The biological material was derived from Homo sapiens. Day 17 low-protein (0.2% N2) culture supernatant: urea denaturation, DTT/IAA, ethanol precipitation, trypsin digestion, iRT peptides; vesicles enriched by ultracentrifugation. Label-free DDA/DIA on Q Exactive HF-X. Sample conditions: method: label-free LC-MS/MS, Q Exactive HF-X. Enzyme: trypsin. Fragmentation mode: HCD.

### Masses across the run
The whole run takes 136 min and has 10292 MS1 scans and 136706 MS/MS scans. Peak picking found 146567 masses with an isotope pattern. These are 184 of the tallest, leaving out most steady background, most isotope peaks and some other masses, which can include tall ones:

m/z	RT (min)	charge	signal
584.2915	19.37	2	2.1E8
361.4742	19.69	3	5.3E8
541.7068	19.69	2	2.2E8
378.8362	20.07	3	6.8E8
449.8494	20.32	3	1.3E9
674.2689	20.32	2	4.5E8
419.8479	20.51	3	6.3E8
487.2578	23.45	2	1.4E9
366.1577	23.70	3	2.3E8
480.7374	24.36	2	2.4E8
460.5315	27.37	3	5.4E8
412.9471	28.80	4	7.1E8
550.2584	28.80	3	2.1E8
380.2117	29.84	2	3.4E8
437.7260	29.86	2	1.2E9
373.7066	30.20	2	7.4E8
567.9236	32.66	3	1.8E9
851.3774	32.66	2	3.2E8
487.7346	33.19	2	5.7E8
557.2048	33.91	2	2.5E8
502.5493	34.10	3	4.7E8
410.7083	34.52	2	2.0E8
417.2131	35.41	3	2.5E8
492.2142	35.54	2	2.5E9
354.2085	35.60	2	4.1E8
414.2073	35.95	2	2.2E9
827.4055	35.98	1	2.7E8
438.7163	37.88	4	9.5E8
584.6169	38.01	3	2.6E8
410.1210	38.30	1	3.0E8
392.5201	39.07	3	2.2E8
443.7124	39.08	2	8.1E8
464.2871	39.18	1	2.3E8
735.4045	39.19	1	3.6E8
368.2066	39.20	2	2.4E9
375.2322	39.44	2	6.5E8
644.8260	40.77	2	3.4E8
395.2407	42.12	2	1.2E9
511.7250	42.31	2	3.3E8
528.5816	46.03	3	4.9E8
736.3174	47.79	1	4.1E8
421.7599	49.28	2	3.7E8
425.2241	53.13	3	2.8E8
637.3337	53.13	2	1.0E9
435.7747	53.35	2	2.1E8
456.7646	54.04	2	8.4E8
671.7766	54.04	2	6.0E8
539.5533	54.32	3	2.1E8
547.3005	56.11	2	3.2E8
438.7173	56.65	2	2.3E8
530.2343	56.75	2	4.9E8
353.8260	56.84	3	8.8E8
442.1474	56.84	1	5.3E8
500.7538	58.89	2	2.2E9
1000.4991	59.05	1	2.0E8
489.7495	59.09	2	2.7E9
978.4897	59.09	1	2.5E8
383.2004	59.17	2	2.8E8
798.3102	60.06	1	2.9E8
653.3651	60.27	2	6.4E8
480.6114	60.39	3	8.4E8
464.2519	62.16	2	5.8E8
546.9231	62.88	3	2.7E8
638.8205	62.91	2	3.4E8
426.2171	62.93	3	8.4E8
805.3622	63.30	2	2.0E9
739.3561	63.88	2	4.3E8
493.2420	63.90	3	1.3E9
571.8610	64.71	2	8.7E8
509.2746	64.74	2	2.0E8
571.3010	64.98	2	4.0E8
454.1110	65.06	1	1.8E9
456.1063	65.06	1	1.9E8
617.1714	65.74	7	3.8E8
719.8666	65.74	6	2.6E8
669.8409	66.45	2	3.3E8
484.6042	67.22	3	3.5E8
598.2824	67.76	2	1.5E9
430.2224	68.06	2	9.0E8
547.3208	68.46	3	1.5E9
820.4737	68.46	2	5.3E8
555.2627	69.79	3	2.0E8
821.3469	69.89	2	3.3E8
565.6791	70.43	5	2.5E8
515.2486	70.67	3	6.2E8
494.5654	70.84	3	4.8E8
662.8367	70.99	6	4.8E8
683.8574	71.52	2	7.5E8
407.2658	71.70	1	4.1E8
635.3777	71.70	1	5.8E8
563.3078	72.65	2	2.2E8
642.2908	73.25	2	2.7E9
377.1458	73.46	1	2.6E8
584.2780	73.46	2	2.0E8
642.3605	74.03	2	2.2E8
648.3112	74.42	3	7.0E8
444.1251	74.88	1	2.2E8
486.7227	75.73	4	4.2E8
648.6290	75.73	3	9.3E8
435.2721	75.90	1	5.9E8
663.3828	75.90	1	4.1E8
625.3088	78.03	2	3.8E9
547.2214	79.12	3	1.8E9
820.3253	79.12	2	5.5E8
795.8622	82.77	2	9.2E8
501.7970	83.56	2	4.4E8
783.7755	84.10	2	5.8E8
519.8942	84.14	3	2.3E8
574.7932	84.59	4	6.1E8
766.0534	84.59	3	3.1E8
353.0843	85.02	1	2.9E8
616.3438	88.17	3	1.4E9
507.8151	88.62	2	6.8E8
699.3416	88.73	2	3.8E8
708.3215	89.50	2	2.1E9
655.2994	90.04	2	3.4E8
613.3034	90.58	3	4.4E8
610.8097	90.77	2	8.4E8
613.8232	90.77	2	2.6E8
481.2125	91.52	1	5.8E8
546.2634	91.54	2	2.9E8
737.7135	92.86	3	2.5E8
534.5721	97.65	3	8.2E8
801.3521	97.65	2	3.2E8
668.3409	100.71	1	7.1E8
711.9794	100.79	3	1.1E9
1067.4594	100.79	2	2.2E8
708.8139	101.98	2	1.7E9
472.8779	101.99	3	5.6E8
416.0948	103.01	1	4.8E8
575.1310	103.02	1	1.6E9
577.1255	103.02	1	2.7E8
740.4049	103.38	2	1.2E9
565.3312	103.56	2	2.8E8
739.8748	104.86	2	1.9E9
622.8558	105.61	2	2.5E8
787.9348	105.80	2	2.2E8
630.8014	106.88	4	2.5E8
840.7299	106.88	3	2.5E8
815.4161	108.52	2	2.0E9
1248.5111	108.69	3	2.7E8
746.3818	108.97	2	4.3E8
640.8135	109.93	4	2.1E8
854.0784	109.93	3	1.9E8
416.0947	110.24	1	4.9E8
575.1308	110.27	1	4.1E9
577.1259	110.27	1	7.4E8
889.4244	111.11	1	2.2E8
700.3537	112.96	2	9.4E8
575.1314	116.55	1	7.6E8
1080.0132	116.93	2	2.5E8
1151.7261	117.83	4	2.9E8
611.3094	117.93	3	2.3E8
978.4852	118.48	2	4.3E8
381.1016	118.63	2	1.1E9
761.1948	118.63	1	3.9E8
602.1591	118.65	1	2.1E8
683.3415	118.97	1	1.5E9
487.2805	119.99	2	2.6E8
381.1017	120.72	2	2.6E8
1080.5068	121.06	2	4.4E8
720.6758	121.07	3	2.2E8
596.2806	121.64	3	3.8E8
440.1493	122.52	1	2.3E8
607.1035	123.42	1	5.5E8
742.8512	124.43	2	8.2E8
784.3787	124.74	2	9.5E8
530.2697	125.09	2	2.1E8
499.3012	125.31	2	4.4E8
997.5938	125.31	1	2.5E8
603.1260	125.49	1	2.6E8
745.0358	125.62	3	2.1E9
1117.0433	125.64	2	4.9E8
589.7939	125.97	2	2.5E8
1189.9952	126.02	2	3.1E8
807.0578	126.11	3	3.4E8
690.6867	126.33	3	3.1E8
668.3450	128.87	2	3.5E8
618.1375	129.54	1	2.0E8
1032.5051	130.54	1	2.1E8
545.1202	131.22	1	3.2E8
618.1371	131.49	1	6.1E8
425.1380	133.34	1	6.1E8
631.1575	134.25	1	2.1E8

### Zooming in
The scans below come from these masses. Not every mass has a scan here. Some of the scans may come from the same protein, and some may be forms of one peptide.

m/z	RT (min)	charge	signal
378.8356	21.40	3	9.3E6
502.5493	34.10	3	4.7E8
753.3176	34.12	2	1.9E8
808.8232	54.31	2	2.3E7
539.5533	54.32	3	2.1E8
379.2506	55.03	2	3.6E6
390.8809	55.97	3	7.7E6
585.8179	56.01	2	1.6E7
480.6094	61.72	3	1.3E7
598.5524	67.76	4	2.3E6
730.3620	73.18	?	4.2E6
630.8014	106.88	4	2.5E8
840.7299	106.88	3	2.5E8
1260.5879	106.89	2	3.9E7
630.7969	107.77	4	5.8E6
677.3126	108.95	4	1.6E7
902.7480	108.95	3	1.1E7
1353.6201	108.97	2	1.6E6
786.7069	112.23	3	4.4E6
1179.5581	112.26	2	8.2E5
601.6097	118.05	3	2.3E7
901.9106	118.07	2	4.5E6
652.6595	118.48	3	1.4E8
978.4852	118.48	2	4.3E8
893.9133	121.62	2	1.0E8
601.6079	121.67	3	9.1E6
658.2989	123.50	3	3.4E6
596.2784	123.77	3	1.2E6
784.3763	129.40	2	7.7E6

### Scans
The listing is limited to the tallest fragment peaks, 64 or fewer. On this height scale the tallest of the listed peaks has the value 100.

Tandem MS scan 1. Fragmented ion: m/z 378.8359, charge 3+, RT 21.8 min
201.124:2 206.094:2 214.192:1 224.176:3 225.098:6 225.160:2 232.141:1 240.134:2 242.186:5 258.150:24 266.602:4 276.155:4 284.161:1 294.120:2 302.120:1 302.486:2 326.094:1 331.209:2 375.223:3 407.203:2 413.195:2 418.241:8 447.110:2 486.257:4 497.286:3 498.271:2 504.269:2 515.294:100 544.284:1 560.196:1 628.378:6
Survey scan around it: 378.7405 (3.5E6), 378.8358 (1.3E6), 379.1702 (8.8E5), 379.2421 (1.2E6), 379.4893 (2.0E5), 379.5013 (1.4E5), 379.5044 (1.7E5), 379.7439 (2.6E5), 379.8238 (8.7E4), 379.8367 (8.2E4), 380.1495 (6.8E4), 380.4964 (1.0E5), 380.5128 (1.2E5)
Putative peptide: SHC(cys)IAEVEK
Probability correct: 0.75
From: Albumin (ALB, P02769, Bos taurus), a common contaminant, if the peptide is right
Explained peaks: 225.10 [b_2]; 276.16 [y_2]; 375.22 [y_3]; 447.11 [b_3]; 486.26 [y_4-H2O]; 504.27 [y_4]; 560.20 [b_4]

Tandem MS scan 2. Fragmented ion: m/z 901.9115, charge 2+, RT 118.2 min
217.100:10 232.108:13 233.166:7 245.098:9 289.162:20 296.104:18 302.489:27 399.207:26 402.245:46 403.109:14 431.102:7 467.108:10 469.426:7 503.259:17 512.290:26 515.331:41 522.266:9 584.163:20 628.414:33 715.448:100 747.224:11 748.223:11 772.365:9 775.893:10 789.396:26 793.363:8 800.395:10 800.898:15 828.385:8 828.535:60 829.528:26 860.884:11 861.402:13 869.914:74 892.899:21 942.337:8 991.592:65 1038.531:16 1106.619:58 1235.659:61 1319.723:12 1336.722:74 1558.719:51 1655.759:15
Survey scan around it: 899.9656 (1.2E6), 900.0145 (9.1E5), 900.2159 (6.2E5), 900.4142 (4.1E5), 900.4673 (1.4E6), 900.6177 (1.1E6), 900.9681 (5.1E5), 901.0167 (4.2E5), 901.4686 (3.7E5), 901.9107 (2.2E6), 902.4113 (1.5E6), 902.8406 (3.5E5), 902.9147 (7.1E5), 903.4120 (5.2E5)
Putative peptide: M(ox)PC(cys)TEDYLSLILNR
Probability correct: 0.85
Other contenders: MP(ox)C(cys)TEDYLSLILNR (prob. 0.05)
The site of the modification is ambiguous.
From: Albumin (ALB, P02769, Bos taurus), a common contaminant
Explained peaks (first sequence): 217.10 [a_2]; 245.10 [b_2]; 289.16 [y_2]; 402.25 [y_3]; 403.11 [b_3-CH4SO]; 467.11 [b_3]; 515.33 [y_4]; 628.41 [y_5]; 715.45 [y_6]; 748.22 [b_6-CH4SO]; 828.39 [y_13^2]; 828.54 [y_7]; 869.91 [precursor-CH4SO^2]; 892.90 [precursor-H2O^2]; 991.59 [y_8]; 1106.62 [y_9]; 1235.66 [y_10]; 1336.72 [y_11]; 1558.72 [y_12]; 1655.76 [y_13]

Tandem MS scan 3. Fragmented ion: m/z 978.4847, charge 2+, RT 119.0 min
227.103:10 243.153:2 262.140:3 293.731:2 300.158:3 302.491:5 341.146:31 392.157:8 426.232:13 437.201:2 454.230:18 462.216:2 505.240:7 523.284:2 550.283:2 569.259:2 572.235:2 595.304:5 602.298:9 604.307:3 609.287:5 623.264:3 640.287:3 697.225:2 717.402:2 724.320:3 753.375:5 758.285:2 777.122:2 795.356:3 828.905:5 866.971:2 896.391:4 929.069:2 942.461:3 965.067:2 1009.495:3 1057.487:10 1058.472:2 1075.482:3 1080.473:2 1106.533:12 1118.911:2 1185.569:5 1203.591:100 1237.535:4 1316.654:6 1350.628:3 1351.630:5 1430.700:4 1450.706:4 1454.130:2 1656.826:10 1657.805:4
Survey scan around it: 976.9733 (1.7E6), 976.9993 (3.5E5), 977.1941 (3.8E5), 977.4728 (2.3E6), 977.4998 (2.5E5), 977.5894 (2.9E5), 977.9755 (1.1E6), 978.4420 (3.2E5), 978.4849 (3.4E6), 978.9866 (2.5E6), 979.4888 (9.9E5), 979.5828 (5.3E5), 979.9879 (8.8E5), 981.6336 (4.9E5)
Putative peptide: DAIPENLPPLTADFAEDK
Probability correct: 0.99
From: Albumin (ALB, P02769, Bos taurus), a common contaminant
Explained peaks: 227.10 [int PE]; 262.14 [y_2]; 300.16 [b_3]; 341.15 [int PEN]; 454.23 [int IPEN]; 462.22 [y_4]; 505.24 [y_9^2]; 595.30 [int PPLTAD]; 602.30 [y_11^2]; 609.29 [y_5]; 623.26 [b_6-NH3]; 640.29 [b_6]; 724.32 [y_6]; 753.38 [b_7]; 795.36 [y_7]; 828.91 [y_15^2]; 896.39 [y_8]; 1009.50 [y_9]; 1106.53 [y_10]; 1185.57 [y_11-H2O]; 1203.59 [y_11]; 1316.65 [y_12]; 1430.70 [y_13]; 1656.83 [y_15]

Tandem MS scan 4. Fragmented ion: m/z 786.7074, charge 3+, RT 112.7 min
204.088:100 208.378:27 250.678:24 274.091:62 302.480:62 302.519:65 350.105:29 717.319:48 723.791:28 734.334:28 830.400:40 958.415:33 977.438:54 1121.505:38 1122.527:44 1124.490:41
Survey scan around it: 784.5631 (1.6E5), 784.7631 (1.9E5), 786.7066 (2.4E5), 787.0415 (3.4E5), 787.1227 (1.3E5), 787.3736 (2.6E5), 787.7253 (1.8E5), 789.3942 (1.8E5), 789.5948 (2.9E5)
Putative peptide: NYQEAK(cam)DAFLGSFLYEYSR
Probability correct: 0.35
From: Albumin (ALB, P02769, Bos taurus), a common contaminant, if the peptide is right
Explained peaks: 717.32 [y_5]; 830.40 [y_6]; 977.44 [b_8]; 1121.51 [y_9]; 1122.53 [y_18^2]; 1124.49 [b_9]

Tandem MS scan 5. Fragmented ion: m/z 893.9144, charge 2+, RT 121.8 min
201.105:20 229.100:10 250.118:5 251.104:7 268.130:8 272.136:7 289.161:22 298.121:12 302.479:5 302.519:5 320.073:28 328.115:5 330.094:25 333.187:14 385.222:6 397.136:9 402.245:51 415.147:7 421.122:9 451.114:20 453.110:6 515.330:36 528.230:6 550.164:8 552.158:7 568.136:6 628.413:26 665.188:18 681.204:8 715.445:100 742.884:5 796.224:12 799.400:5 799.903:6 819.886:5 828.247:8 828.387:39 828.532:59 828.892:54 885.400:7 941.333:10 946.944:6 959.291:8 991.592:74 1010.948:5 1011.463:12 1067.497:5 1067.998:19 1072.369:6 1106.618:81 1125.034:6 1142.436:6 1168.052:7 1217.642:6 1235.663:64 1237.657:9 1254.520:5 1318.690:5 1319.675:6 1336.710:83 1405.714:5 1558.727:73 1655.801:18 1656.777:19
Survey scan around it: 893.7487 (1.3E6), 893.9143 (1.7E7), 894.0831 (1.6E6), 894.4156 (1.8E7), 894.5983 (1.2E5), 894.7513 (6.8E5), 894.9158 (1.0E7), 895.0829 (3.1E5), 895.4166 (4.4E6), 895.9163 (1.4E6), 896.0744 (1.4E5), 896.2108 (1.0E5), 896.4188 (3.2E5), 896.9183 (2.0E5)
Against scan 2, the neutral mass is about 15.99 Da lighter. Shared peaks include that scan's y_6, y_7, y_8, y_9, y_10, y_11, y_12 and y_13^2. Shifted by that mass: that scan's b_2 to 229.10, b_3 to 451.11.
Putative peptide: MPC(cys)TEDYLSLILNR
Probability correct: 0.90
From: Albumin (ALB, P02769, Bos taurus), a common contaminant
Explained peaks: 201.11 [a_2]; 229.10 [b_2]; 272.14 [y_2-NH3]; 289.16 [y_2]; 320.07 [int PC(cys)]; 385.22 [y_3-NH3]; 402.25 [y_3]; 421.12 [int PC(cys)T]; 451.11 [b_3]; 453.11 [int C(cys)TE]; 515.33 [y_4]; 550.16 [int PC(cys)TE]; 552.16 [b_4]; 568.14 [int C(cys)TED]; 628.41 [y_5]; 665.19 [int PC(cys)TED]; 681.20 [b_5]; 715.45 [y_6]; 796.22 [b_6]; 819.89 [y_13-NH3^2]; 828.25 [int PC(cys)TEDY]; 828.39 [y_13^2]; 828.53 [y_7]; 828.89 [y_13^2 13C]; 885.40 [precursor-NH3^2]; 959.29 [b_7]; 991.59 [y_8]; 1072.37 [b_8]; 1106.62 [y_9]; 1217.64 [y_10-H2O]; 1235.66 [y_10]; 1318.69 [y_11-H2O]; 1319.68 [y_11-NH3]; 1336.71 [y_11]; 1558.73 [y_12]

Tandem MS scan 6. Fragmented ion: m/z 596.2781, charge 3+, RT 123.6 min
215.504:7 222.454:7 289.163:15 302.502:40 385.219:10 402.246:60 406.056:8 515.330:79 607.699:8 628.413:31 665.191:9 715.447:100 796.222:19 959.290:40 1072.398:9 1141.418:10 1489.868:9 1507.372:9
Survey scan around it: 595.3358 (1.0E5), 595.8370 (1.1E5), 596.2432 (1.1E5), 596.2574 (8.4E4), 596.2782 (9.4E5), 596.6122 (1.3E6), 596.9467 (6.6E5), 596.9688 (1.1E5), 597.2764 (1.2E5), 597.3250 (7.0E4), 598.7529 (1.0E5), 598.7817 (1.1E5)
The same neutral mass as scan 5, at another charge, but 2 min later. Recurring here: that scan's b_6, b_7, y_2, y_3, y_4, y_5 and y_6.
Putative peptide: MPC(cys)TEDYLSLILNR
Probability correct: 0.80
From: Albumin (ALB, P02769, Bos taurus), a common contaminant, if the peptide is right
Explained peaks: 289.16 [y_2]; 385.22 [y_3-NH3]; 402.25 [y_3]; 515.33 [y_4]; 628.41 [y_5]; 665.19 [int PC(cys)TED]; 715.45 [y_6]; 796.22 [b_6]; 959.29 [b_7]; 1072.40 [b_8]; 1141.42 [b_9-H2O]

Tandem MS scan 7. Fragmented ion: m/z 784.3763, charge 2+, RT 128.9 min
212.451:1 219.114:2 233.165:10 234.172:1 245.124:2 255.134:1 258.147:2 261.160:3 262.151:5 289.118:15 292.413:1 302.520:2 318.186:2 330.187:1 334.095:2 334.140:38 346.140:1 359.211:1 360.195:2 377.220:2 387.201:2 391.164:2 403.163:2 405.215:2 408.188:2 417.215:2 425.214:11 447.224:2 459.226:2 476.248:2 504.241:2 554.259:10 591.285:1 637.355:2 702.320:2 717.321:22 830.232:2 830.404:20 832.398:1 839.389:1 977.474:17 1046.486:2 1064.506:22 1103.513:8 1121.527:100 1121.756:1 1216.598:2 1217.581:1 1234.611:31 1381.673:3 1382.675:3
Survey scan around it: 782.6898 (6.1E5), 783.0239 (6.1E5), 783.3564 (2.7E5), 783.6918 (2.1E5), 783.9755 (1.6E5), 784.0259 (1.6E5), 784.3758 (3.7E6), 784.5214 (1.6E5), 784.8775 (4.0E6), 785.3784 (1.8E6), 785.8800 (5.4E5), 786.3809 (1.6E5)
Putative peptide: DAFLGSFLYEYSR
Probability correct: 0.99
From: Albumin (ALB, P02769, Bos taurus), a common contaminant
Explained peaks: 219.11 [int AF]; 233.17 [int FL-CO]; 245.12 [y_2-NH3]; 258.15 [int LGS]; 261.16 [int FL]; 262.15 [y_2]; 334.14 [b_3]; 405.22 [int FLGS]; 408.19 [y_3-NH3]; 425.21 [y_3]; 447.22 [b_4]; 476.25 [a_5]; 504.24 [b_5]; 554.26 [y_4]; 717.32 [y_5]; 830.40 [y_6]; 977.47 [y_7]; 1046.49 [y_8-H2O]; 1064.51 [y_8]; 1103.51 [y_9-H2O]; 1121.53 [y_9]; 1216.60 [y_10-H2O]; 1217.58 [y_10-NH3]; 1234.61 [y_10]; 1381.67 [y_11]; 1382.68 [y_11 13C]

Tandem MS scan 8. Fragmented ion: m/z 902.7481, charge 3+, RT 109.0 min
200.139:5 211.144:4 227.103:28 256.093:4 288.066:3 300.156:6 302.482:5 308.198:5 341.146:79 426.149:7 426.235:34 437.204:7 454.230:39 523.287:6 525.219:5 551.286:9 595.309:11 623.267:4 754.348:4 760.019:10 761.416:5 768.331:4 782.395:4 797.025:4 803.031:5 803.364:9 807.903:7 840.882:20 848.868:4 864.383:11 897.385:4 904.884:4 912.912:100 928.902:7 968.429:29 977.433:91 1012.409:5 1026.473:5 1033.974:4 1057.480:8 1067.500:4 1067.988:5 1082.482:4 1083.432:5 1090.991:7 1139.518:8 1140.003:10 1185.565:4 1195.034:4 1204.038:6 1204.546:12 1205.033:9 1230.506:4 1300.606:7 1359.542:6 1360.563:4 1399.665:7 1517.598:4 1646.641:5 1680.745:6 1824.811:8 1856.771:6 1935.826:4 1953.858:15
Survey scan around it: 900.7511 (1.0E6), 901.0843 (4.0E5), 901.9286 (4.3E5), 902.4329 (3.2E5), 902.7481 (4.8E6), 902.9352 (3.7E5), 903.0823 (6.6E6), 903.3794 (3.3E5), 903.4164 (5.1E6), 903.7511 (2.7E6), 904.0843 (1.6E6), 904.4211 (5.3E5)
Putative peptide: DAIPENLPPLTADFAEDKDVC(gsh)K
Probability correct: 0.40
From: Albumin (ALB, P02769, Bos taurus), a common contaminant, if the peptide is right
Explained peaks: 300.16 [b_3]; 308.20 [int LPP]; 341.15 [int PEN]; 454.23 [int IPEN]; 595.31 [int PPLTAD]; 623.27 [b_6-NH3]; 803.03 [y_19^3]; 803.36 [y_19^3 13C]; 897.39 [y_5]; 928.90 [y_14^2]; 968.43 [y_15-H2O^2]; 977.43 [y_15^2]; 1012.41 [y_6]; 1033.97 [y_16^2]; 1067.50 [b_20-H2O^2]; 1082.48 [y_17-NH3^2]; 1090.99 [y_17^2]; 1195.03 [y_19-H2O^2]; 1204.04 [y_19^2]; 1204.55 [y_19^2 13C]; 1359.54 [y_9]; 1646.64 [y_12]; 1856.77 [y_14]; 1935.83 [y_15-H2O]; 1953.86 [y_15]

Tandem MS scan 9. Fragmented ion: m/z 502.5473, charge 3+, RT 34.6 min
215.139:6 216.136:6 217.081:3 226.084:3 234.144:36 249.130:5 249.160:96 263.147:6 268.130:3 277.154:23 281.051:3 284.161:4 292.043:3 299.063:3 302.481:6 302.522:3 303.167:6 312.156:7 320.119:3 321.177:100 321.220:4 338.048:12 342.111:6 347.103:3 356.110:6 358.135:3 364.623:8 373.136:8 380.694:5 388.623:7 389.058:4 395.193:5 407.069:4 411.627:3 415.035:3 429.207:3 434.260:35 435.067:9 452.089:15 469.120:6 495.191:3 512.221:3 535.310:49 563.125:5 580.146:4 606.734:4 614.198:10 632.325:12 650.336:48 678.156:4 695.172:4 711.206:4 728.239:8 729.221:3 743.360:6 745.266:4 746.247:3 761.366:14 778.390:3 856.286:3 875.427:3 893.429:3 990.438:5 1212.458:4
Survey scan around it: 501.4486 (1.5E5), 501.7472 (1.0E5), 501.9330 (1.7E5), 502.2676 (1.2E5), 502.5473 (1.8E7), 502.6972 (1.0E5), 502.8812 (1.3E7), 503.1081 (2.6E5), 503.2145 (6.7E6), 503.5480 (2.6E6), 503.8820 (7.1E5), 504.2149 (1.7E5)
Putative peptide: YIC(cys)DNQDTISSK
Probability correct: 0.90
From: Albumin (ALB, P02769, Bos taurus), a common contaminant
Explained peaks: 215.14 [int TI]; 216.14 [y_2-H2O]; 217.08 [int DT]; 234.14 [y_2]; 249.16 [a_2]; 277.15 [b_2]; 303.17 [y_3-H2O]; 321.18 [y_3]; 338.05 [int C(cys)D]; 358.14 [int DNQ]; 380.69 [y_7-H2O^2]; 434.26 [y_4]; 452.09 [int C(cys)DN]; 535.31 [y_5]; 580.15 [int C(cys)DNQ]; 606.73 [y_10-NH3^2]; 614.20 [b_4]; 632.33 [y_6-H2O]; 650.34 [y_6]; 711.21 [b_5-NH3]; 728.24 [b_5]; 761.37 [y_7-NH3]; 778.39 [y_7]; 990.44 [y_9-NH3]; 1212.46 [y_10-NH3]

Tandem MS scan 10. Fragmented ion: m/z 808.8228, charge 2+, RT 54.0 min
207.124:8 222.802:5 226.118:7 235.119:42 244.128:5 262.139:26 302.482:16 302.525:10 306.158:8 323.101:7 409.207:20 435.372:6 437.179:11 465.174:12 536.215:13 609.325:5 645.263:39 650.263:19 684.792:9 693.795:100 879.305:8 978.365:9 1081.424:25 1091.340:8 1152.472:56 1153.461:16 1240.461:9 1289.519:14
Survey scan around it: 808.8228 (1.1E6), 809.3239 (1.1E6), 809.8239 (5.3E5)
Putative peptide: DDPHAC(cys)YSTVFDK
Probability correct: 0.85
From: Albumin (ALB, P02769, Bos taurus), a common contaminant
Explained peaks: 207.12 [int PH-CO]; 235.12 [int PH]; 244.13 [y_2-H2O]; 262.14 [y_2]; 306.16 [int PHA]; 409.21 [y_3]; 437.18 [a_4]; 465.17 [b_4]; 536.22 [b_5]; 609.33 [y_5]; 645.26 [y_10^2]; 684.79 [y_11-H2O^2]; 693.80 [y_11^2]; 1081.42 [y_8]; 1091.34 [b_9-H2O]; 1152.47 [y_9]; 1289.52 [y_10]

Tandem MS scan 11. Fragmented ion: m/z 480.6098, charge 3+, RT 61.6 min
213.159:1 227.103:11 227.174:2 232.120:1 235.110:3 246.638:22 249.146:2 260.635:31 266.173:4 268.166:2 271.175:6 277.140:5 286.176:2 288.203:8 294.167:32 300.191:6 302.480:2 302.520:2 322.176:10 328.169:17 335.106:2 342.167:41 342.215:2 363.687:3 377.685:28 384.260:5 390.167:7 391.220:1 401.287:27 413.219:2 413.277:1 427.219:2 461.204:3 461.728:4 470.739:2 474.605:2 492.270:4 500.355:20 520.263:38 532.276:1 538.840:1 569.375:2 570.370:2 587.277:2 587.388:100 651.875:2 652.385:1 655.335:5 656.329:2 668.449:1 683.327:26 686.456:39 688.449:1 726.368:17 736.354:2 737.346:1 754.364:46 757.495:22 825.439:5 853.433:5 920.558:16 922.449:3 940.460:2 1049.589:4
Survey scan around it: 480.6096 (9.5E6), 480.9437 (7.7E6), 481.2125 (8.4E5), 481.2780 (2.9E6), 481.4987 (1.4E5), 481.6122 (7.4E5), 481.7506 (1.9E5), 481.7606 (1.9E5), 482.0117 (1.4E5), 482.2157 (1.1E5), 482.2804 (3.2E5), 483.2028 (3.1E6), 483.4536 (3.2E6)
Putative peptide: RHPEYAVSVLLR
Probability correct: 0.99
From: Albumin (ALB, P02769, Bos taurus), a common contaminant
Explained peaks: 213.16 [int VL]; 227.10 [int PE]; 227.17 [int LL]; 235.11 [int YA]; 260.64 [b_4^2]; 266.17 [a_2]; 268.17 [int VSV-H2O]; 271.18 [y_2-NH3]; 277.14 [b_2-NH3]; 286.18 [int VSV]; 288.20 [y_2]; 294.17 [b_2]; 300.19 [int SVL]; 342.17 [b_5^2]; 377.69 [b_6^2]; 384.26 [y_3-NH3]; 390.17 [int PEY]; 391.22 [b_3]; 401.29 [y_3]; 413.28 [int SVLL]; 427.22 [b_7^2]; 461.20 [int PEYA]; 461.73 [b_8-H2O^2]; 470.74 [b_8^2]; 474.61 [precursor-H2O^3]; 492.27 [a_4]; 500.36 [y_4]; 520.26 [b_4]; 569.38 [y_5-H2O]; 587.39 [y_5]; 655.34 [a_5]; 668.45 [y_6-H2O]; 683.33 [b_5]; 686.46 [y_6]; 726.37 [a_6]; 736.35 [b_6-H2O]; 754.36 [b_6]; 757.50 [y_7]; 825.44 [a_7]; 853.43 [b_7]; 920.56 [y_8]; 922.45 [b_8-H2O]; 940.46 [b_8]

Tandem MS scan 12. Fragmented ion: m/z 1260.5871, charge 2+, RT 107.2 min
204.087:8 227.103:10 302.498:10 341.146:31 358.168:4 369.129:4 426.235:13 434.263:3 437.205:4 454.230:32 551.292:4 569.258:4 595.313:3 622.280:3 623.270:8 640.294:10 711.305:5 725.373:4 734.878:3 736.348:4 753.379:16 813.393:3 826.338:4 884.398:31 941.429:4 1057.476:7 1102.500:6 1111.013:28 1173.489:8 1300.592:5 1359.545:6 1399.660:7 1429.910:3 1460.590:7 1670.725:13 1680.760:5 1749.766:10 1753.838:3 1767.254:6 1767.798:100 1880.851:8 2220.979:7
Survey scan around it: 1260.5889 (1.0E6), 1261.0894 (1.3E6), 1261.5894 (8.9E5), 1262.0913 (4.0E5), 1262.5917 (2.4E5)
Putative peptide: DAIPENLPPLTADFAEDKDVC(cys)K
Probability correct: 0.40
From: Albumin (ALB, P02769, Bos taurus), a common contaminant, if the peptide is right
Explained peaks: 227.10 [int PE]; 341.15 [int PEN]; 369.13 [y_2]; 454.23 [int IPEN]; 622.28 [b_6-H2O]; 623.27 [b_6-NH3]; 640.29 [b_6]; 711.31 [y_5]; 736.35 [b_7-NH3]; 753.38 [b_7]; 826.34 [y_6]; 884.40 [y_15^2]; 1102.50 [y_19-NH3^2]; 1111.01 [y_19^2]; 1173.49 [y_9]; 1359.55 [y_11]; 1460.59 [y_12]; 1670.73 [y_14]; 1749.77 [y_15-H2O]; 1767.80 [y_15]; 1880.85 [y_16]; 2220.98 [y_19]

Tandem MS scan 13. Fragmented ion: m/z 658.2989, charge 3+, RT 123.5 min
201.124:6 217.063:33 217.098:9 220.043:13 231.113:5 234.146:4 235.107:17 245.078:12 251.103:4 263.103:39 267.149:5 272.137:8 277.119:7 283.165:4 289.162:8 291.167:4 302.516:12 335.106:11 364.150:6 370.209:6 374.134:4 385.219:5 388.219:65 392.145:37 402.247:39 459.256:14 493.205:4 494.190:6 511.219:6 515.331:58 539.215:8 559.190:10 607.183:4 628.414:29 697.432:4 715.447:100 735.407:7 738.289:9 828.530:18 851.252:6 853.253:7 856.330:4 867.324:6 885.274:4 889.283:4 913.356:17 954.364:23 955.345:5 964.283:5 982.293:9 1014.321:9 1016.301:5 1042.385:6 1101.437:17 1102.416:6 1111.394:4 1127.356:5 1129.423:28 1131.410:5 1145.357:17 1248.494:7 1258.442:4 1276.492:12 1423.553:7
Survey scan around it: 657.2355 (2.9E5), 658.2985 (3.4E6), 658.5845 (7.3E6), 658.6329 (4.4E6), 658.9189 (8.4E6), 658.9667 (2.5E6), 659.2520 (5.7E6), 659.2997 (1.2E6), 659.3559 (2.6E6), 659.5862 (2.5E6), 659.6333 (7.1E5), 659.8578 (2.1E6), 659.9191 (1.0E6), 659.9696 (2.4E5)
Against scan 5, the neutral mass is about 186.06 Da heavier. The peaks in common include that scan's y_2, y_3, y_4, y_5, y_6 and y_7. Shifted by that mass: scan 5's b_6 to 982.29, b_7 to 1145.36, b_8 to 1258.44.
Putative peptide: MPC(gsh)TEDYLSLILNR
Probability correct: 0.80
From: Albumin (ALB, P02769, Bos taurus), a common contaminant, if the peptide is right
Explained peaks: 272.14 [y_2-NH3]; 289.16 [y_2]; 385.22 [y_3-NH3]; 402.25 [y_3]; 515.33 [y_4]; 607.18 [int PC(gsh)T]; 628.41 [y_5]; 697.43 [y_6-H2O]; 715.45 [y_6]; 828.53 [y_7]; 851.25 [int PC(gsh)TED]; 964.28 [b_6-H2O]; 982.29 [b_6]; 1014.32 [int PC(gsh)TEDY]; 1127.36 [b_7-H2O]; 1145.36 [b_7]; 1258.44 [b_8]

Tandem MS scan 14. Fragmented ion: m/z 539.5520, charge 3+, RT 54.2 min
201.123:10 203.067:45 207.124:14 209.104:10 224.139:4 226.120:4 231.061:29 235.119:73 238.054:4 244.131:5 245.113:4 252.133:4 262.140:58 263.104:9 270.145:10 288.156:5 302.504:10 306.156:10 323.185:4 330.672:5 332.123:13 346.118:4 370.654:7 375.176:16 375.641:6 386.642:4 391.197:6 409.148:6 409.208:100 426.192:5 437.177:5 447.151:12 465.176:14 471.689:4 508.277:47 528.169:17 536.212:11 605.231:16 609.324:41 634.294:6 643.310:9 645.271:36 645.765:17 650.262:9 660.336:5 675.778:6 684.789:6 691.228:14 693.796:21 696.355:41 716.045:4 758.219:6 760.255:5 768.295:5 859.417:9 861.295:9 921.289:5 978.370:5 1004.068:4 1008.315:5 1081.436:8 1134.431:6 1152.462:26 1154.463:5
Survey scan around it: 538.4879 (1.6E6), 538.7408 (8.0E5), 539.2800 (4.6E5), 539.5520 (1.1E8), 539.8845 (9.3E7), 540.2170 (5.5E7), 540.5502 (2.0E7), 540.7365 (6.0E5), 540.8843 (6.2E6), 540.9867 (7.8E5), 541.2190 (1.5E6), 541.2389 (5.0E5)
Same neutral mass as scan 10, in a different charge state and at about the same time. Recurring here: that scan's b_5, y_2, y_3, y_5, y_8, y_9, y_10^2 and y_11^2.
Putative peptide: DDPHAC(cys)YSTVFDK
Probability correct: 0.90
From: Albumin (ALB, P02769, Bos taurus), a common contaminant
Explained peaks: 201.12 [int TV]; 203.07 [a_2]; 207.12 [int PH-CO]; 209.10 [int HA]; 231.06 [b_2]; 235.12 [int PH]; 244.13 [y_2-H2O]; 245.11 [y_2-NH3]; 262.14 [y_2]; 263.10 [int FD]; 270.15 [int STV-H2O]; 288.16 [int STV]; 306.16 [int PHA]; 391.20 [y_3-H2O]; 409.21 [y_3]; 437.18 [a_4]; 465.18 [b_4]; 508.28 [y_4]; 528.17 [int PHAC(cys)]; 536.21 [b_5]; 609.32 [y_5]; 645.27 [y_10^2]; 684.79 [y_11-H2O^2]; 691.23 [int PHAC(cys)Y]; 693.80 [y_11^2]; 696.36 [y_6]; 758.22 [b_6]; 859.42 [y_7]; 921.29 [b_7]; 1008.32 [b_8]; 1081.44 [y_8]; 1152.46 [y_9]

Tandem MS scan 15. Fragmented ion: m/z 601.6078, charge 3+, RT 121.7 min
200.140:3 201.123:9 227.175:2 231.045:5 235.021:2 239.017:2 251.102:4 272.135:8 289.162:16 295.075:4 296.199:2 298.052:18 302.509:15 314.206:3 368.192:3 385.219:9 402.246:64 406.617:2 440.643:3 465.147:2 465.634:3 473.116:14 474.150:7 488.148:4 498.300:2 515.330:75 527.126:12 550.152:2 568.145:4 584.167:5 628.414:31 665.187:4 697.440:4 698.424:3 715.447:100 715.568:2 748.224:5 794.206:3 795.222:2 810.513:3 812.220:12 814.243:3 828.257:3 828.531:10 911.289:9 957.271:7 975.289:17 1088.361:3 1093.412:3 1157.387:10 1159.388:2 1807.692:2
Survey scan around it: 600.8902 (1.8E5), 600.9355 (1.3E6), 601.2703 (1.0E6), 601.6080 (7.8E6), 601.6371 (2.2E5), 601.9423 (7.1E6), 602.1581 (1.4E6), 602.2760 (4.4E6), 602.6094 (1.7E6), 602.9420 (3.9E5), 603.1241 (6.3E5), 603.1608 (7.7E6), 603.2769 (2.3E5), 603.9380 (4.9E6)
The same neutral mass as scan 2, in a different charge state, but 4 min later. The peaks in common include that scan's y_2, y_3, y_4, y_5, y_6 and y_7.
Putative peptide: M(ox)PC(cys)TEDYLSLILNR
Probability correct: 0.65
Other contenders: MP(ox)C(cys)TEDYLSLILNR (prob. 0.20)
The site of the modification is ambiguous.
From: Albumin (ALB, P02769, Bos taurus), a common contaminant
Explained peaks (first sequence): 201.12 [int LS]; 227.18 [int LI]; 272.14 [y_2-NH3]; 289.16 [y_2]; 296.20 [int LSL-H2O]; 314.21 [int LSL]; 385.22 [y_3-NH3]; 402.25 [y_3]; 498.30 [y_4-NH3]; 515.33 [y_4]; 628.41 [y_5]; 665.19 [int PC(cys)TED]; 697.44 [y_6-H2O]; 698.42 [y_6-NH3]; 715.45 [y_6]; 748.22 [b_6-CH4SO]; 810.51 [y_7-H2O]; 812.22 [b_6]; 828.26 [int PC(cys)TEDY]; 828.53 [y_7]; 911.29 [b_7-CH4SO]; 957.27 [b_7-H2O]; 975.29 [b_7]; 1157.39 [b_9-H2O]

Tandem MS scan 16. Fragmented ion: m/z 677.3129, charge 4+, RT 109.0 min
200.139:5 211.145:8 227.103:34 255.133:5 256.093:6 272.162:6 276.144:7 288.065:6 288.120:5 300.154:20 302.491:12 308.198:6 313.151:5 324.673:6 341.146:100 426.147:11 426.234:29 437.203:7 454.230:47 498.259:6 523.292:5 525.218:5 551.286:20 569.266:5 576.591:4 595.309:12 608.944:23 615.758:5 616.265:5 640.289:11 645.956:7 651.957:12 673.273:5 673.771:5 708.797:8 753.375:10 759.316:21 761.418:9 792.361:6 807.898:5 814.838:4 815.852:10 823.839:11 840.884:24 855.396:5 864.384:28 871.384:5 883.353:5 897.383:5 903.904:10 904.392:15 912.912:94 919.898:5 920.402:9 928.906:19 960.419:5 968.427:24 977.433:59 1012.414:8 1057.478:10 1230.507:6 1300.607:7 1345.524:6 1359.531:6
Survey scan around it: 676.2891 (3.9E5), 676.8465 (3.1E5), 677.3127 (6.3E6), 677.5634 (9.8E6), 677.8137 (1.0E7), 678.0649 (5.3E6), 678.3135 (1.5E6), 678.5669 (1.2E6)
Putative peptide: DAIPENLPPLTADFAEDKDVC(gsh)K
Probability correct: 0.35
From: Albumin (ALB, P02769, Bos taurus), a common contaminant, if the peptide is right
Explained peaks: 272.16 [a_3]; 288.12 [int TAD]; 300.15 [b_3]; 308.20 [int LPP]; 341.15 [int PEN]; 454.23 [int IPEN]; 498.26 [int PLTAD]; 551.29 [int PENLP]; 595.31 [int PPLTAD]; 640.29 [b_6]; 651.96 [y_15^3]; 753.38 [b_7]; 814.84 [y_12-H2O^2]; 823.84 [y_12^2]; 871.38 [y_13-H2O^2]; 897.38 [y_5]; 919.90 [y_14-H2O^2]; 920.40 [y_14-NH3^2]; 928.91 [y_14^2]; 968.43 [y_15-H2O^2]; 977.43 [y_15^2]; 1012.41 [y_6]; 1359.53 [y_9]

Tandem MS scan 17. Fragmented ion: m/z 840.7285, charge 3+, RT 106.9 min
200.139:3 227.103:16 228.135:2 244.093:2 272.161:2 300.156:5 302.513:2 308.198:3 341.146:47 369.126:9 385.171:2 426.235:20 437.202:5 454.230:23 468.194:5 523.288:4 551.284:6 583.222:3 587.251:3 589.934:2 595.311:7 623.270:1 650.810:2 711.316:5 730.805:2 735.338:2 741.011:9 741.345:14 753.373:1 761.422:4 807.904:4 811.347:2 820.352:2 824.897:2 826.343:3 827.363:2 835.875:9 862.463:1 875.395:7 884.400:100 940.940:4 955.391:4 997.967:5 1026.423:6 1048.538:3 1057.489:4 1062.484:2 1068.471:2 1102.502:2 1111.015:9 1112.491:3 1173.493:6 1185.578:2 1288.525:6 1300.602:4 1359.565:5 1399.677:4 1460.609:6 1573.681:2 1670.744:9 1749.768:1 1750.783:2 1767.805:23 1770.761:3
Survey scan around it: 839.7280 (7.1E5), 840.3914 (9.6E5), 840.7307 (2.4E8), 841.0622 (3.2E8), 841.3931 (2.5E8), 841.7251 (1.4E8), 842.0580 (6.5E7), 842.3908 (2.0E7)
Against scan 3, the neutral mass is about 564.21 Da heavier. Recurring here: that scan's b_3 and b_7. Moved by the same mass: scan 3's y_2 to 826.34 (y_6 here), y_4 to 1026.42 (y_8 here), y_5 to 1173.49 (y_9 here), y_6 to 1288.53 (y_10 here), y_7 to 1359.57 (y_11 here).
Putative peptide: DAIPENLPPLTADFAEDKDVC(cys)K
Probability correct: 0.90
From: Albumin (ALB, P02769, Bos taurus), a common contaminant
Explained peaks: 200.14 [int NL-CO]; 227.10 [int PE]; 228.14 [int NL]; 244.09 [int EN]; 272.16 [a_3]; 300.16 [b_3]; 308.20 [int LPP]; 341.15 [int PEN]; 369.13 [y_2]; 454.23 [int IPEN]; 468.19 [y_3]; 551.28 [int PENLP]; 583.22 [y_4]; 587.25 [y_9^2]; 595.31 [int PPLTAD]; 623.27 [b_6-NH3]; 711.32 [y_5]; 730.81 [y_12^2]; 741.01 [y_19^3]; 741.35 [y_19^3 13C]; 753.37 [b_7]; 826.34 [y_6]; 827.36 [y_14-NH3^2]; 835.88 [y_14^2]; 875.40 [y_15-H2O^2]; 884.40 [y_15^2]; 940.94 [y_16^2]; 955.39 [y_7]; 997.97 [y_17^2]; 1026.42 [y_8]; 1062.48 [y_18^2]; 1102.50 [y_19-NH3^2]; 1111.02 [y_19^2]; 1173.49 [y_9]; 1288.53 [y_10]; 1359.57 [y_11]; 1460.61 [y_12]; 1573.68 [y_13]; 1670.74 [y_14]; 1749.77 [y_15-H2O]; 1750.78 [y_15-NH3]; 1767.81 [y_15]

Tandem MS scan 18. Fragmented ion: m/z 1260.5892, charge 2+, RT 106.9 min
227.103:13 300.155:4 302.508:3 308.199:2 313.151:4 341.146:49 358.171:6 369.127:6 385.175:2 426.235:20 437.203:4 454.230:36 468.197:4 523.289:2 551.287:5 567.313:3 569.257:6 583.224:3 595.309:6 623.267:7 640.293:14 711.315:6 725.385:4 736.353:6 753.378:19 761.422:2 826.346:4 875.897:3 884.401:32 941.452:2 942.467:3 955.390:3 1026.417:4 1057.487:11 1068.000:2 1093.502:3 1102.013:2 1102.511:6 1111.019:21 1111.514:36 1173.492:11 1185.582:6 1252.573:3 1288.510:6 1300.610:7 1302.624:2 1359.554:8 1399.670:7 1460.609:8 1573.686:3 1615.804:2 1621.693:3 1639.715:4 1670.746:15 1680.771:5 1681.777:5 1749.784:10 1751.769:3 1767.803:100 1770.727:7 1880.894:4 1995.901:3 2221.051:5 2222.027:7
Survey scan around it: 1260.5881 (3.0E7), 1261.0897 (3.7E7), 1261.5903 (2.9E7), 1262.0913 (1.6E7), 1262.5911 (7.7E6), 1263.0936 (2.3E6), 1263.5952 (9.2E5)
The same neutral mass as scan 17, at another charge and at about the same time. The peaks in common include scan 17's y_10, y_11, y_12, y_13, y_14, y_15, y_15^2 and y_19^2.
Putative peptide: DAIPENLPPLTADFAEDKDVC(cys)K
Probability correct: 0.90
From: Albumin (ALB, P02769, Bos taurus), a common contaminant
Explained peaks: 227.10 [int PE]; 300.16 [b_3]; 308.20 [int LPP]; 341.15 [int PEN]; 369.13 [y_2]; 454.23 [int IPEN]; 468.20 [y_3]; 551.29 [int PENLP]; 583.22 [y_4]; 595.31 [int PPLTAD]; 623.27 [b_6-NH3]; 640.29 [b_6]; 711.32 [y_5]; 725.39 [a_7]; 736.35 [b_7-NH3]; 753.38 [b_7]; 826.35 [y_6]; 875.90 [y_15-NH3^2]; 884.40 [y_15^2]; 955.39 [y_7]; 1026.42 [y_8]; 1068.00 [b_20-NH3^2]; 1102.01 [y_19-H2O^2]; 1102.51 [y_19-NH3^2]; 1111.02 [y_19^2]; 1111.51 [y_19^2 13C]; 1173.49 [y_9]; 1288.51 [y_10]; 1359.55 [y_11]; 1460.61 [y_12]; 1573.69 [y_13]; 1670.75 [y_14]; 1749.78 [y_15-H2O]; 1767.80 [y_15]; 1880.89 [y_16]; 2221.05 [y_19]

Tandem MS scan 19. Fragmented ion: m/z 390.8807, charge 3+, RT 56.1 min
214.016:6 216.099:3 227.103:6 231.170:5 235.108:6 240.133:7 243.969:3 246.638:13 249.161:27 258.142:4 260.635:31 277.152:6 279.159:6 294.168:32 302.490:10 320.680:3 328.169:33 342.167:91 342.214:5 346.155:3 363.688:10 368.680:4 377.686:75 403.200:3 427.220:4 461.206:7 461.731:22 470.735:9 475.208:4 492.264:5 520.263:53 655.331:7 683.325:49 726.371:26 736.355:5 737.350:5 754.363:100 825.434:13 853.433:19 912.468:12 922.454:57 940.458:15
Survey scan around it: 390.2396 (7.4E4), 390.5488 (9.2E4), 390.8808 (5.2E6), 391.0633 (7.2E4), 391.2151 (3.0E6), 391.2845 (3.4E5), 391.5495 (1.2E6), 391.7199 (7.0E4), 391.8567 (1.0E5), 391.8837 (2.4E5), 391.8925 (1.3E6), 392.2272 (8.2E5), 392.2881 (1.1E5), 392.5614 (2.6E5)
Relative to scan 11, the neutral mass is about 269.19 Da lighter. Recurring here: scan 11's b_5, b_5^2, b_6, b_6^2, b_7, b_7^2, b_8 and b_8^2. Moved by the same mass: scan 11's y_4 to 231.17 (y_2 here).
Putative peptide: RHPEYAVSVL
Probability correct: 0.99
From: Albumin (ALB, P02769, Bos taurus), a common contaminant
Explained peaks: 227.10 [int PE]; 231.17 [y_2]; 235.11 [int YA]; 260.64 [b_4^2]; 294.17 [b_2]; 342.17 [b_5^2]; 368.68 [b_6-H2O^2]; 377.69 [b_6^2]; 427.22 [b_7^2]; 461.21 [int PEYA]; 461.73 [b_8-H2O^2]; 470.74 [b_8^2]; 492.26 [a_4]; 520.26 [b_4]; 655.33 [a_5]; 683.33 [b_5]; 726.37 [a_6]; 736.36 [b_6-H2O]; 754.36 [b_6]; 825.43 [a_7]; 853.43 [b_7]; 912.47 [a_8]; 922.45 [b_8-H2O]; 940.46 [b_8]

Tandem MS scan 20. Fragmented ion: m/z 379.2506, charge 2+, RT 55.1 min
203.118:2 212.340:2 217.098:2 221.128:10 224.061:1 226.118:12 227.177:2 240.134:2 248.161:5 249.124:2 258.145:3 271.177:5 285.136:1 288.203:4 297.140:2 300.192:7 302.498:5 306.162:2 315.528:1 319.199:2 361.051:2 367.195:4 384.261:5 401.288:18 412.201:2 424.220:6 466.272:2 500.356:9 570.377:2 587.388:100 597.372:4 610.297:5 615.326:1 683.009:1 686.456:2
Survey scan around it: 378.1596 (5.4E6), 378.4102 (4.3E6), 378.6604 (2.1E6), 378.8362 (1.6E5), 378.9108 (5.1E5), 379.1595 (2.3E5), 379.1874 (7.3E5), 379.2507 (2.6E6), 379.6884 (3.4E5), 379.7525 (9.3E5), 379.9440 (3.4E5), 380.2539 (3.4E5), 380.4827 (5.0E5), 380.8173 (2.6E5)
Relative to scan 11, the neutral mass is about 682.32 Da lighter. Recurring here: scan 11's y_2, y_3, y_4, y_5 and y_6. Moved by the same mass: scan 11's b_8 to 258.15 (b_3 here).
Putative peptide: AVSVLLR
Probability correct: 0.99
From: Albumin (ALB, P02769, Bos taurus), a common contaminant
Explained peaks: 227.18 [int LL]; 240.13 [b_3-H2O]; 258.15 [b_3]; 271.18 [y_2-NH3]; 288.20 [y_2]; 300.19 [int SVL]; 384.26 [y_3-NH3]; 401.29 [y_3]; 500.36 [y_4]; 587.39 [y_5]; 686.46 [y_6]

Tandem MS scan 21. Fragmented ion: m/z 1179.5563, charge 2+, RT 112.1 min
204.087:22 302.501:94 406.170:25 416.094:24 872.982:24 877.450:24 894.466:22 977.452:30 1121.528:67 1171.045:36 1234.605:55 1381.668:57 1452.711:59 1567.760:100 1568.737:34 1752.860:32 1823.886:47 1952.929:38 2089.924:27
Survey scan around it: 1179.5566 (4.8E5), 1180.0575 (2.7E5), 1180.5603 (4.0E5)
Putative peptide: NYQEAK(cam)DAFLGSFLYEYSR
Probability correct: 0.40
From: Albumin (ALB, P02769, Bos taurus), a common contaminant, if the peptide is right
Explained peaks: 406.17 [b_3]; 1121.53 [y_9]; 1171.05 [precursor-NH3^2]; 1234.61 [y_10]; 1381.67 [y_11]; 1452.71 [y_12]; 1567.76 [y_13]; 1752.86 [y_14]; 1823.89 [y_15]; 1952.93 [y_16]

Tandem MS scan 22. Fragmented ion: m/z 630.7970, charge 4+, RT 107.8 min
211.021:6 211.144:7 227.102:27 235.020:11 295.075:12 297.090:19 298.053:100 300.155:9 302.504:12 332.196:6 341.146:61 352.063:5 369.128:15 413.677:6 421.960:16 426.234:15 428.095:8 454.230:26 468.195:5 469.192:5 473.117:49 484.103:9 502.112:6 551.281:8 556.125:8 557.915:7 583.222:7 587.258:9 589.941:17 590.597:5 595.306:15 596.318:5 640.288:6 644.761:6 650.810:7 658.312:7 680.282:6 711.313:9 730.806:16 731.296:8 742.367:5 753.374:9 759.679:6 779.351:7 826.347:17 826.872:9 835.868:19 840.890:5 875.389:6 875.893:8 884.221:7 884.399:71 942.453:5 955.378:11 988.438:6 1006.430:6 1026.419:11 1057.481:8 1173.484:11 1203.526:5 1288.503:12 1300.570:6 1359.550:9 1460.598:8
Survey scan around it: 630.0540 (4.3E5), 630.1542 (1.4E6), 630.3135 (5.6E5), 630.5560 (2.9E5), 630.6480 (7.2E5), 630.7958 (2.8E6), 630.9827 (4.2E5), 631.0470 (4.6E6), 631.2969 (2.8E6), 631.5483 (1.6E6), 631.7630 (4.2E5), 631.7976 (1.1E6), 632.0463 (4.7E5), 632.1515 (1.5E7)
The same neutral mass as scan 17, at another charge. Recurring here: scan 17's y_9, y_9^2, y_10, y_11, y_12, y_12^2, y_14^2 and y_15^2.
Putative peptide: DAIPENLPPLTADFAEDKDVC(cys)K
Probability correct: 0.90
From: Albumin (ALB, P02769, Bos taurus), a common contaminant
Explained peaks: 300.16 [b_3]; 341.15 [int PEN]; 369.13 [y_2]; 413.68 [y_6^2]; 454.23 [int IPEN]; 468.20 [y_3]; 469.19 [y_7-H2O^2]; 551.28 [int PENLP]; 583.22 [y_4]; 587.26 [y_9^2]; 589.94 [y_15^3]; 595.31 [int PPLTAD]; 640.29 [b_6]; 644.76 [y_10^2]; 680.28 [y_11^2]; 711.31 [y_5]; 730.81 [y_12^2]; 753.37 [b_7]; 826.35 [y_6]; 826.87 [y_14-H2O^2]; 835.87 [y_14^2]; 875.39 [y_15-H2O^2]; 875.89 [y_15-NH3^2]; 884.40 [y_15^2]; 955.38 [y_7]; 1026.42 [y_8]; 1173.48 [y_9]; 1288.50 [y_10]; 1359.55 [y_11]; 1460.60 [y_12]

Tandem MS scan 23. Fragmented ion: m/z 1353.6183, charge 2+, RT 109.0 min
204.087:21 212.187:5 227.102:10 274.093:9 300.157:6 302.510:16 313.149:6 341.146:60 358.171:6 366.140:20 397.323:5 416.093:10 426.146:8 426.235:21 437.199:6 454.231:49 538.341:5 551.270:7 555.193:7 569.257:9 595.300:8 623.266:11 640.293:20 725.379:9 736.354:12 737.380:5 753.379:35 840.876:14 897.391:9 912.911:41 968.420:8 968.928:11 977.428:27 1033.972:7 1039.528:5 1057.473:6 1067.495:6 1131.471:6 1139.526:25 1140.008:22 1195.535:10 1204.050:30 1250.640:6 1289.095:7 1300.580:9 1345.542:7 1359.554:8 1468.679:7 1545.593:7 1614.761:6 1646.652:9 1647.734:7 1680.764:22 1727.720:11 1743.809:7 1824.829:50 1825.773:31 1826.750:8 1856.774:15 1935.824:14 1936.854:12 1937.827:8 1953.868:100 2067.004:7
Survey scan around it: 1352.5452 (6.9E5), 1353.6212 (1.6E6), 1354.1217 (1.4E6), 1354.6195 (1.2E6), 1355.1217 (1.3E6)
Putative peptide: DAIPENLPPLTADFAEDKDVC(gsh)K
Probability correct: 0.40
From: Albumin (ALB, P02769, Bos taurus), a common contaminant, if the peptide is right
Explained peaks: 300.16 [b_3]; 341.15 [int PEN]; 454.23 [int IPEN]; 555.19 [y_2]; 623.27 [b_6-NH3]; 640.29 [b_6]; 725.38 [a_7]; 736.35 [b_7-NH3]; 753.38 [b_7]; 897.39 [y_5]; 968.42 [y_15-H2O^2]; 968.93 [y_15-NH3^2]; 977.43 [y_15^2]; 1033.97 [y_16^2]; 1195.54 [y_19-NH3^2]; 1204.05 [y_19^2]; 1359.55 [y_9]; 1545.59 [y_11]; 1646.65 [y_12]; 1856.77 [y_14]; 1935.82 [y_15-H2O]; 1936.85 [y_15-NH3]; 1953.87 [y_15]

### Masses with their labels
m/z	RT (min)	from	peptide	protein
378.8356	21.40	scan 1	SHC(cys)IAEVEK (uncertain)	ALB of Bos taurus, a contaminant, if the peptide is right
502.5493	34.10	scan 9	YIC(cys)DNQDTISSK	ALB of Bos taurus, a contaminant
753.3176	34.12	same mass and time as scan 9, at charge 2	YIC(cys)DNQDTISSK	ALB of Bos taurus, a contaminant
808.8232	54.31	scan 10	DDPHAC(cys)YSTVFDK	ALB of Bos taurus, a contaminant
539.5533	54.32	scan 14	DDPHAC(cys)YSTVFDK	ALB of Bos taurus, a contaminant
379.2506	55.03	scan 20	AVSVLLR	ALB of Bos taurus, a contaminant
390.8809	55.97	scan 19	RHPEYAVSVL	ALB of Bos taurus, a contaminant
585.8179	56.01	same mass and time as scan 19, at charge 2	RHPEYAVSVL	ALB of Bos taurus, a contaminant
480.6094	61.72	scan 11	RHPEYAVSVLLR	ALB of Bos taurus, a contaminant
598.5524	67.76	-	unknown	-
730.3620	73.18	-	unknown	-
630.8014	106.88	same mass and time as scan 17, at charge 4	DAIPENLPPLTADFAEDKDVC(cys)K	ALB of Bos taurus, a contaminant
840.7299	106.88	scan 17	DAIPENLPPLTADFAEDKDVC(cys)K	ALB of Bos taurus, a contaminant
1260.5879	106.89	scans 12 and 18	DAIPENLPPLTADFAEDKDVC(cys)K	ALB of Bos taurus, a contaminant
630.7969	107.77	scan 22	DAIPENLPPLTADFAEDKDVC(cys)K	ALB of Bos taurus, a contaminant
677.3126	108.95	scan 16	DAIPENLPPLTADFAEDKDVC(gsh)K (only a guess)	ALB of Bos taurus, a contaminant, if the peptide is right
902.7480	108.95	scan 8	DAIPENLPPLTADFAEDKDVC(gsh)K (only a guess)	ALB of Bos taurus, a contaminant, if the peptide is right
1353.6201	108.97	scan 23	DAIPENLPPLTADFAEDKDVC(gsh)K (only a guess)	ALB of Bos taurus, a contaminant, if the peptide is right
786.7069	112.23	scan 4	NYQEAK(cam)DAFLGSFLYEYSR (only a guess)	ALB of Bos taurus, a contaminant, if the peptide is right
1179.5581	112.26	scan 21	NYQEAK(cam)DAFLGSFLYEYSR (only a guess)	ALB of Bos taurus, a contaminant, if the peptide is right
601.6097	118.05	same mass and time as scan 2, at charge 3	M(ox)PC(cys)TEDYLSLILNR (site uncertain)	ALB of Bos taurus, a contaminant
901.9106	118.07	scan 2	M(ox)PC(cys)TEDYLSLILNR (site uncertain)	ALB of Bos taurus, a contaminant
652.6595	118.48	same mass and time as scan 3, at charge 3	DAIPENLPPLTADFAEDK	ALB of Bos taurus, a contaminant
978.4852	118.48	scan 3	DAIPENLPPLTADFAEDK	ALB of Bos taurus, a contaminant
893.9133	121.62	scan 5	MPC(cys)TEDYLSLILNR	ALB of Bos taurus, a contaminant
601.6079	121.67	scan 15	M(ox)PC(cys)TEDYLSLILNR (site uncertain)	ALB of Bos taurus, a contaminant
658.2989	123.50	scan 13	MPC(gsh)TEDYLSLILNR (uncertain)	ALB of Bos taurus, a contaminant, if the peptide is right
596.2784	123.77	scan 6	MPC(cys)TEDYLSLILNR (uncertain)	ALB of Bos taurus, a contaminant, if the peptide is right
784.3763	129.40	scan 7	DAFLGSFLYEYSR	ALB of Bos taurus, a contaminant

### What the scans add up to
- Scans 2, 3, 5, 7, 9, 10, 11, 14, 15, 17, 18, 19, 20 and 22: 9 peptides of Albumin (ALB, P02769, Bos taurus), a common contaminant. These scans cover residues 286-297, 319-340, 347-371, 387-399 and 469-482 of its 607 residues. Scans 1, 4, 6, 8, 12, 13, 16, 21 and 23 may belong here too.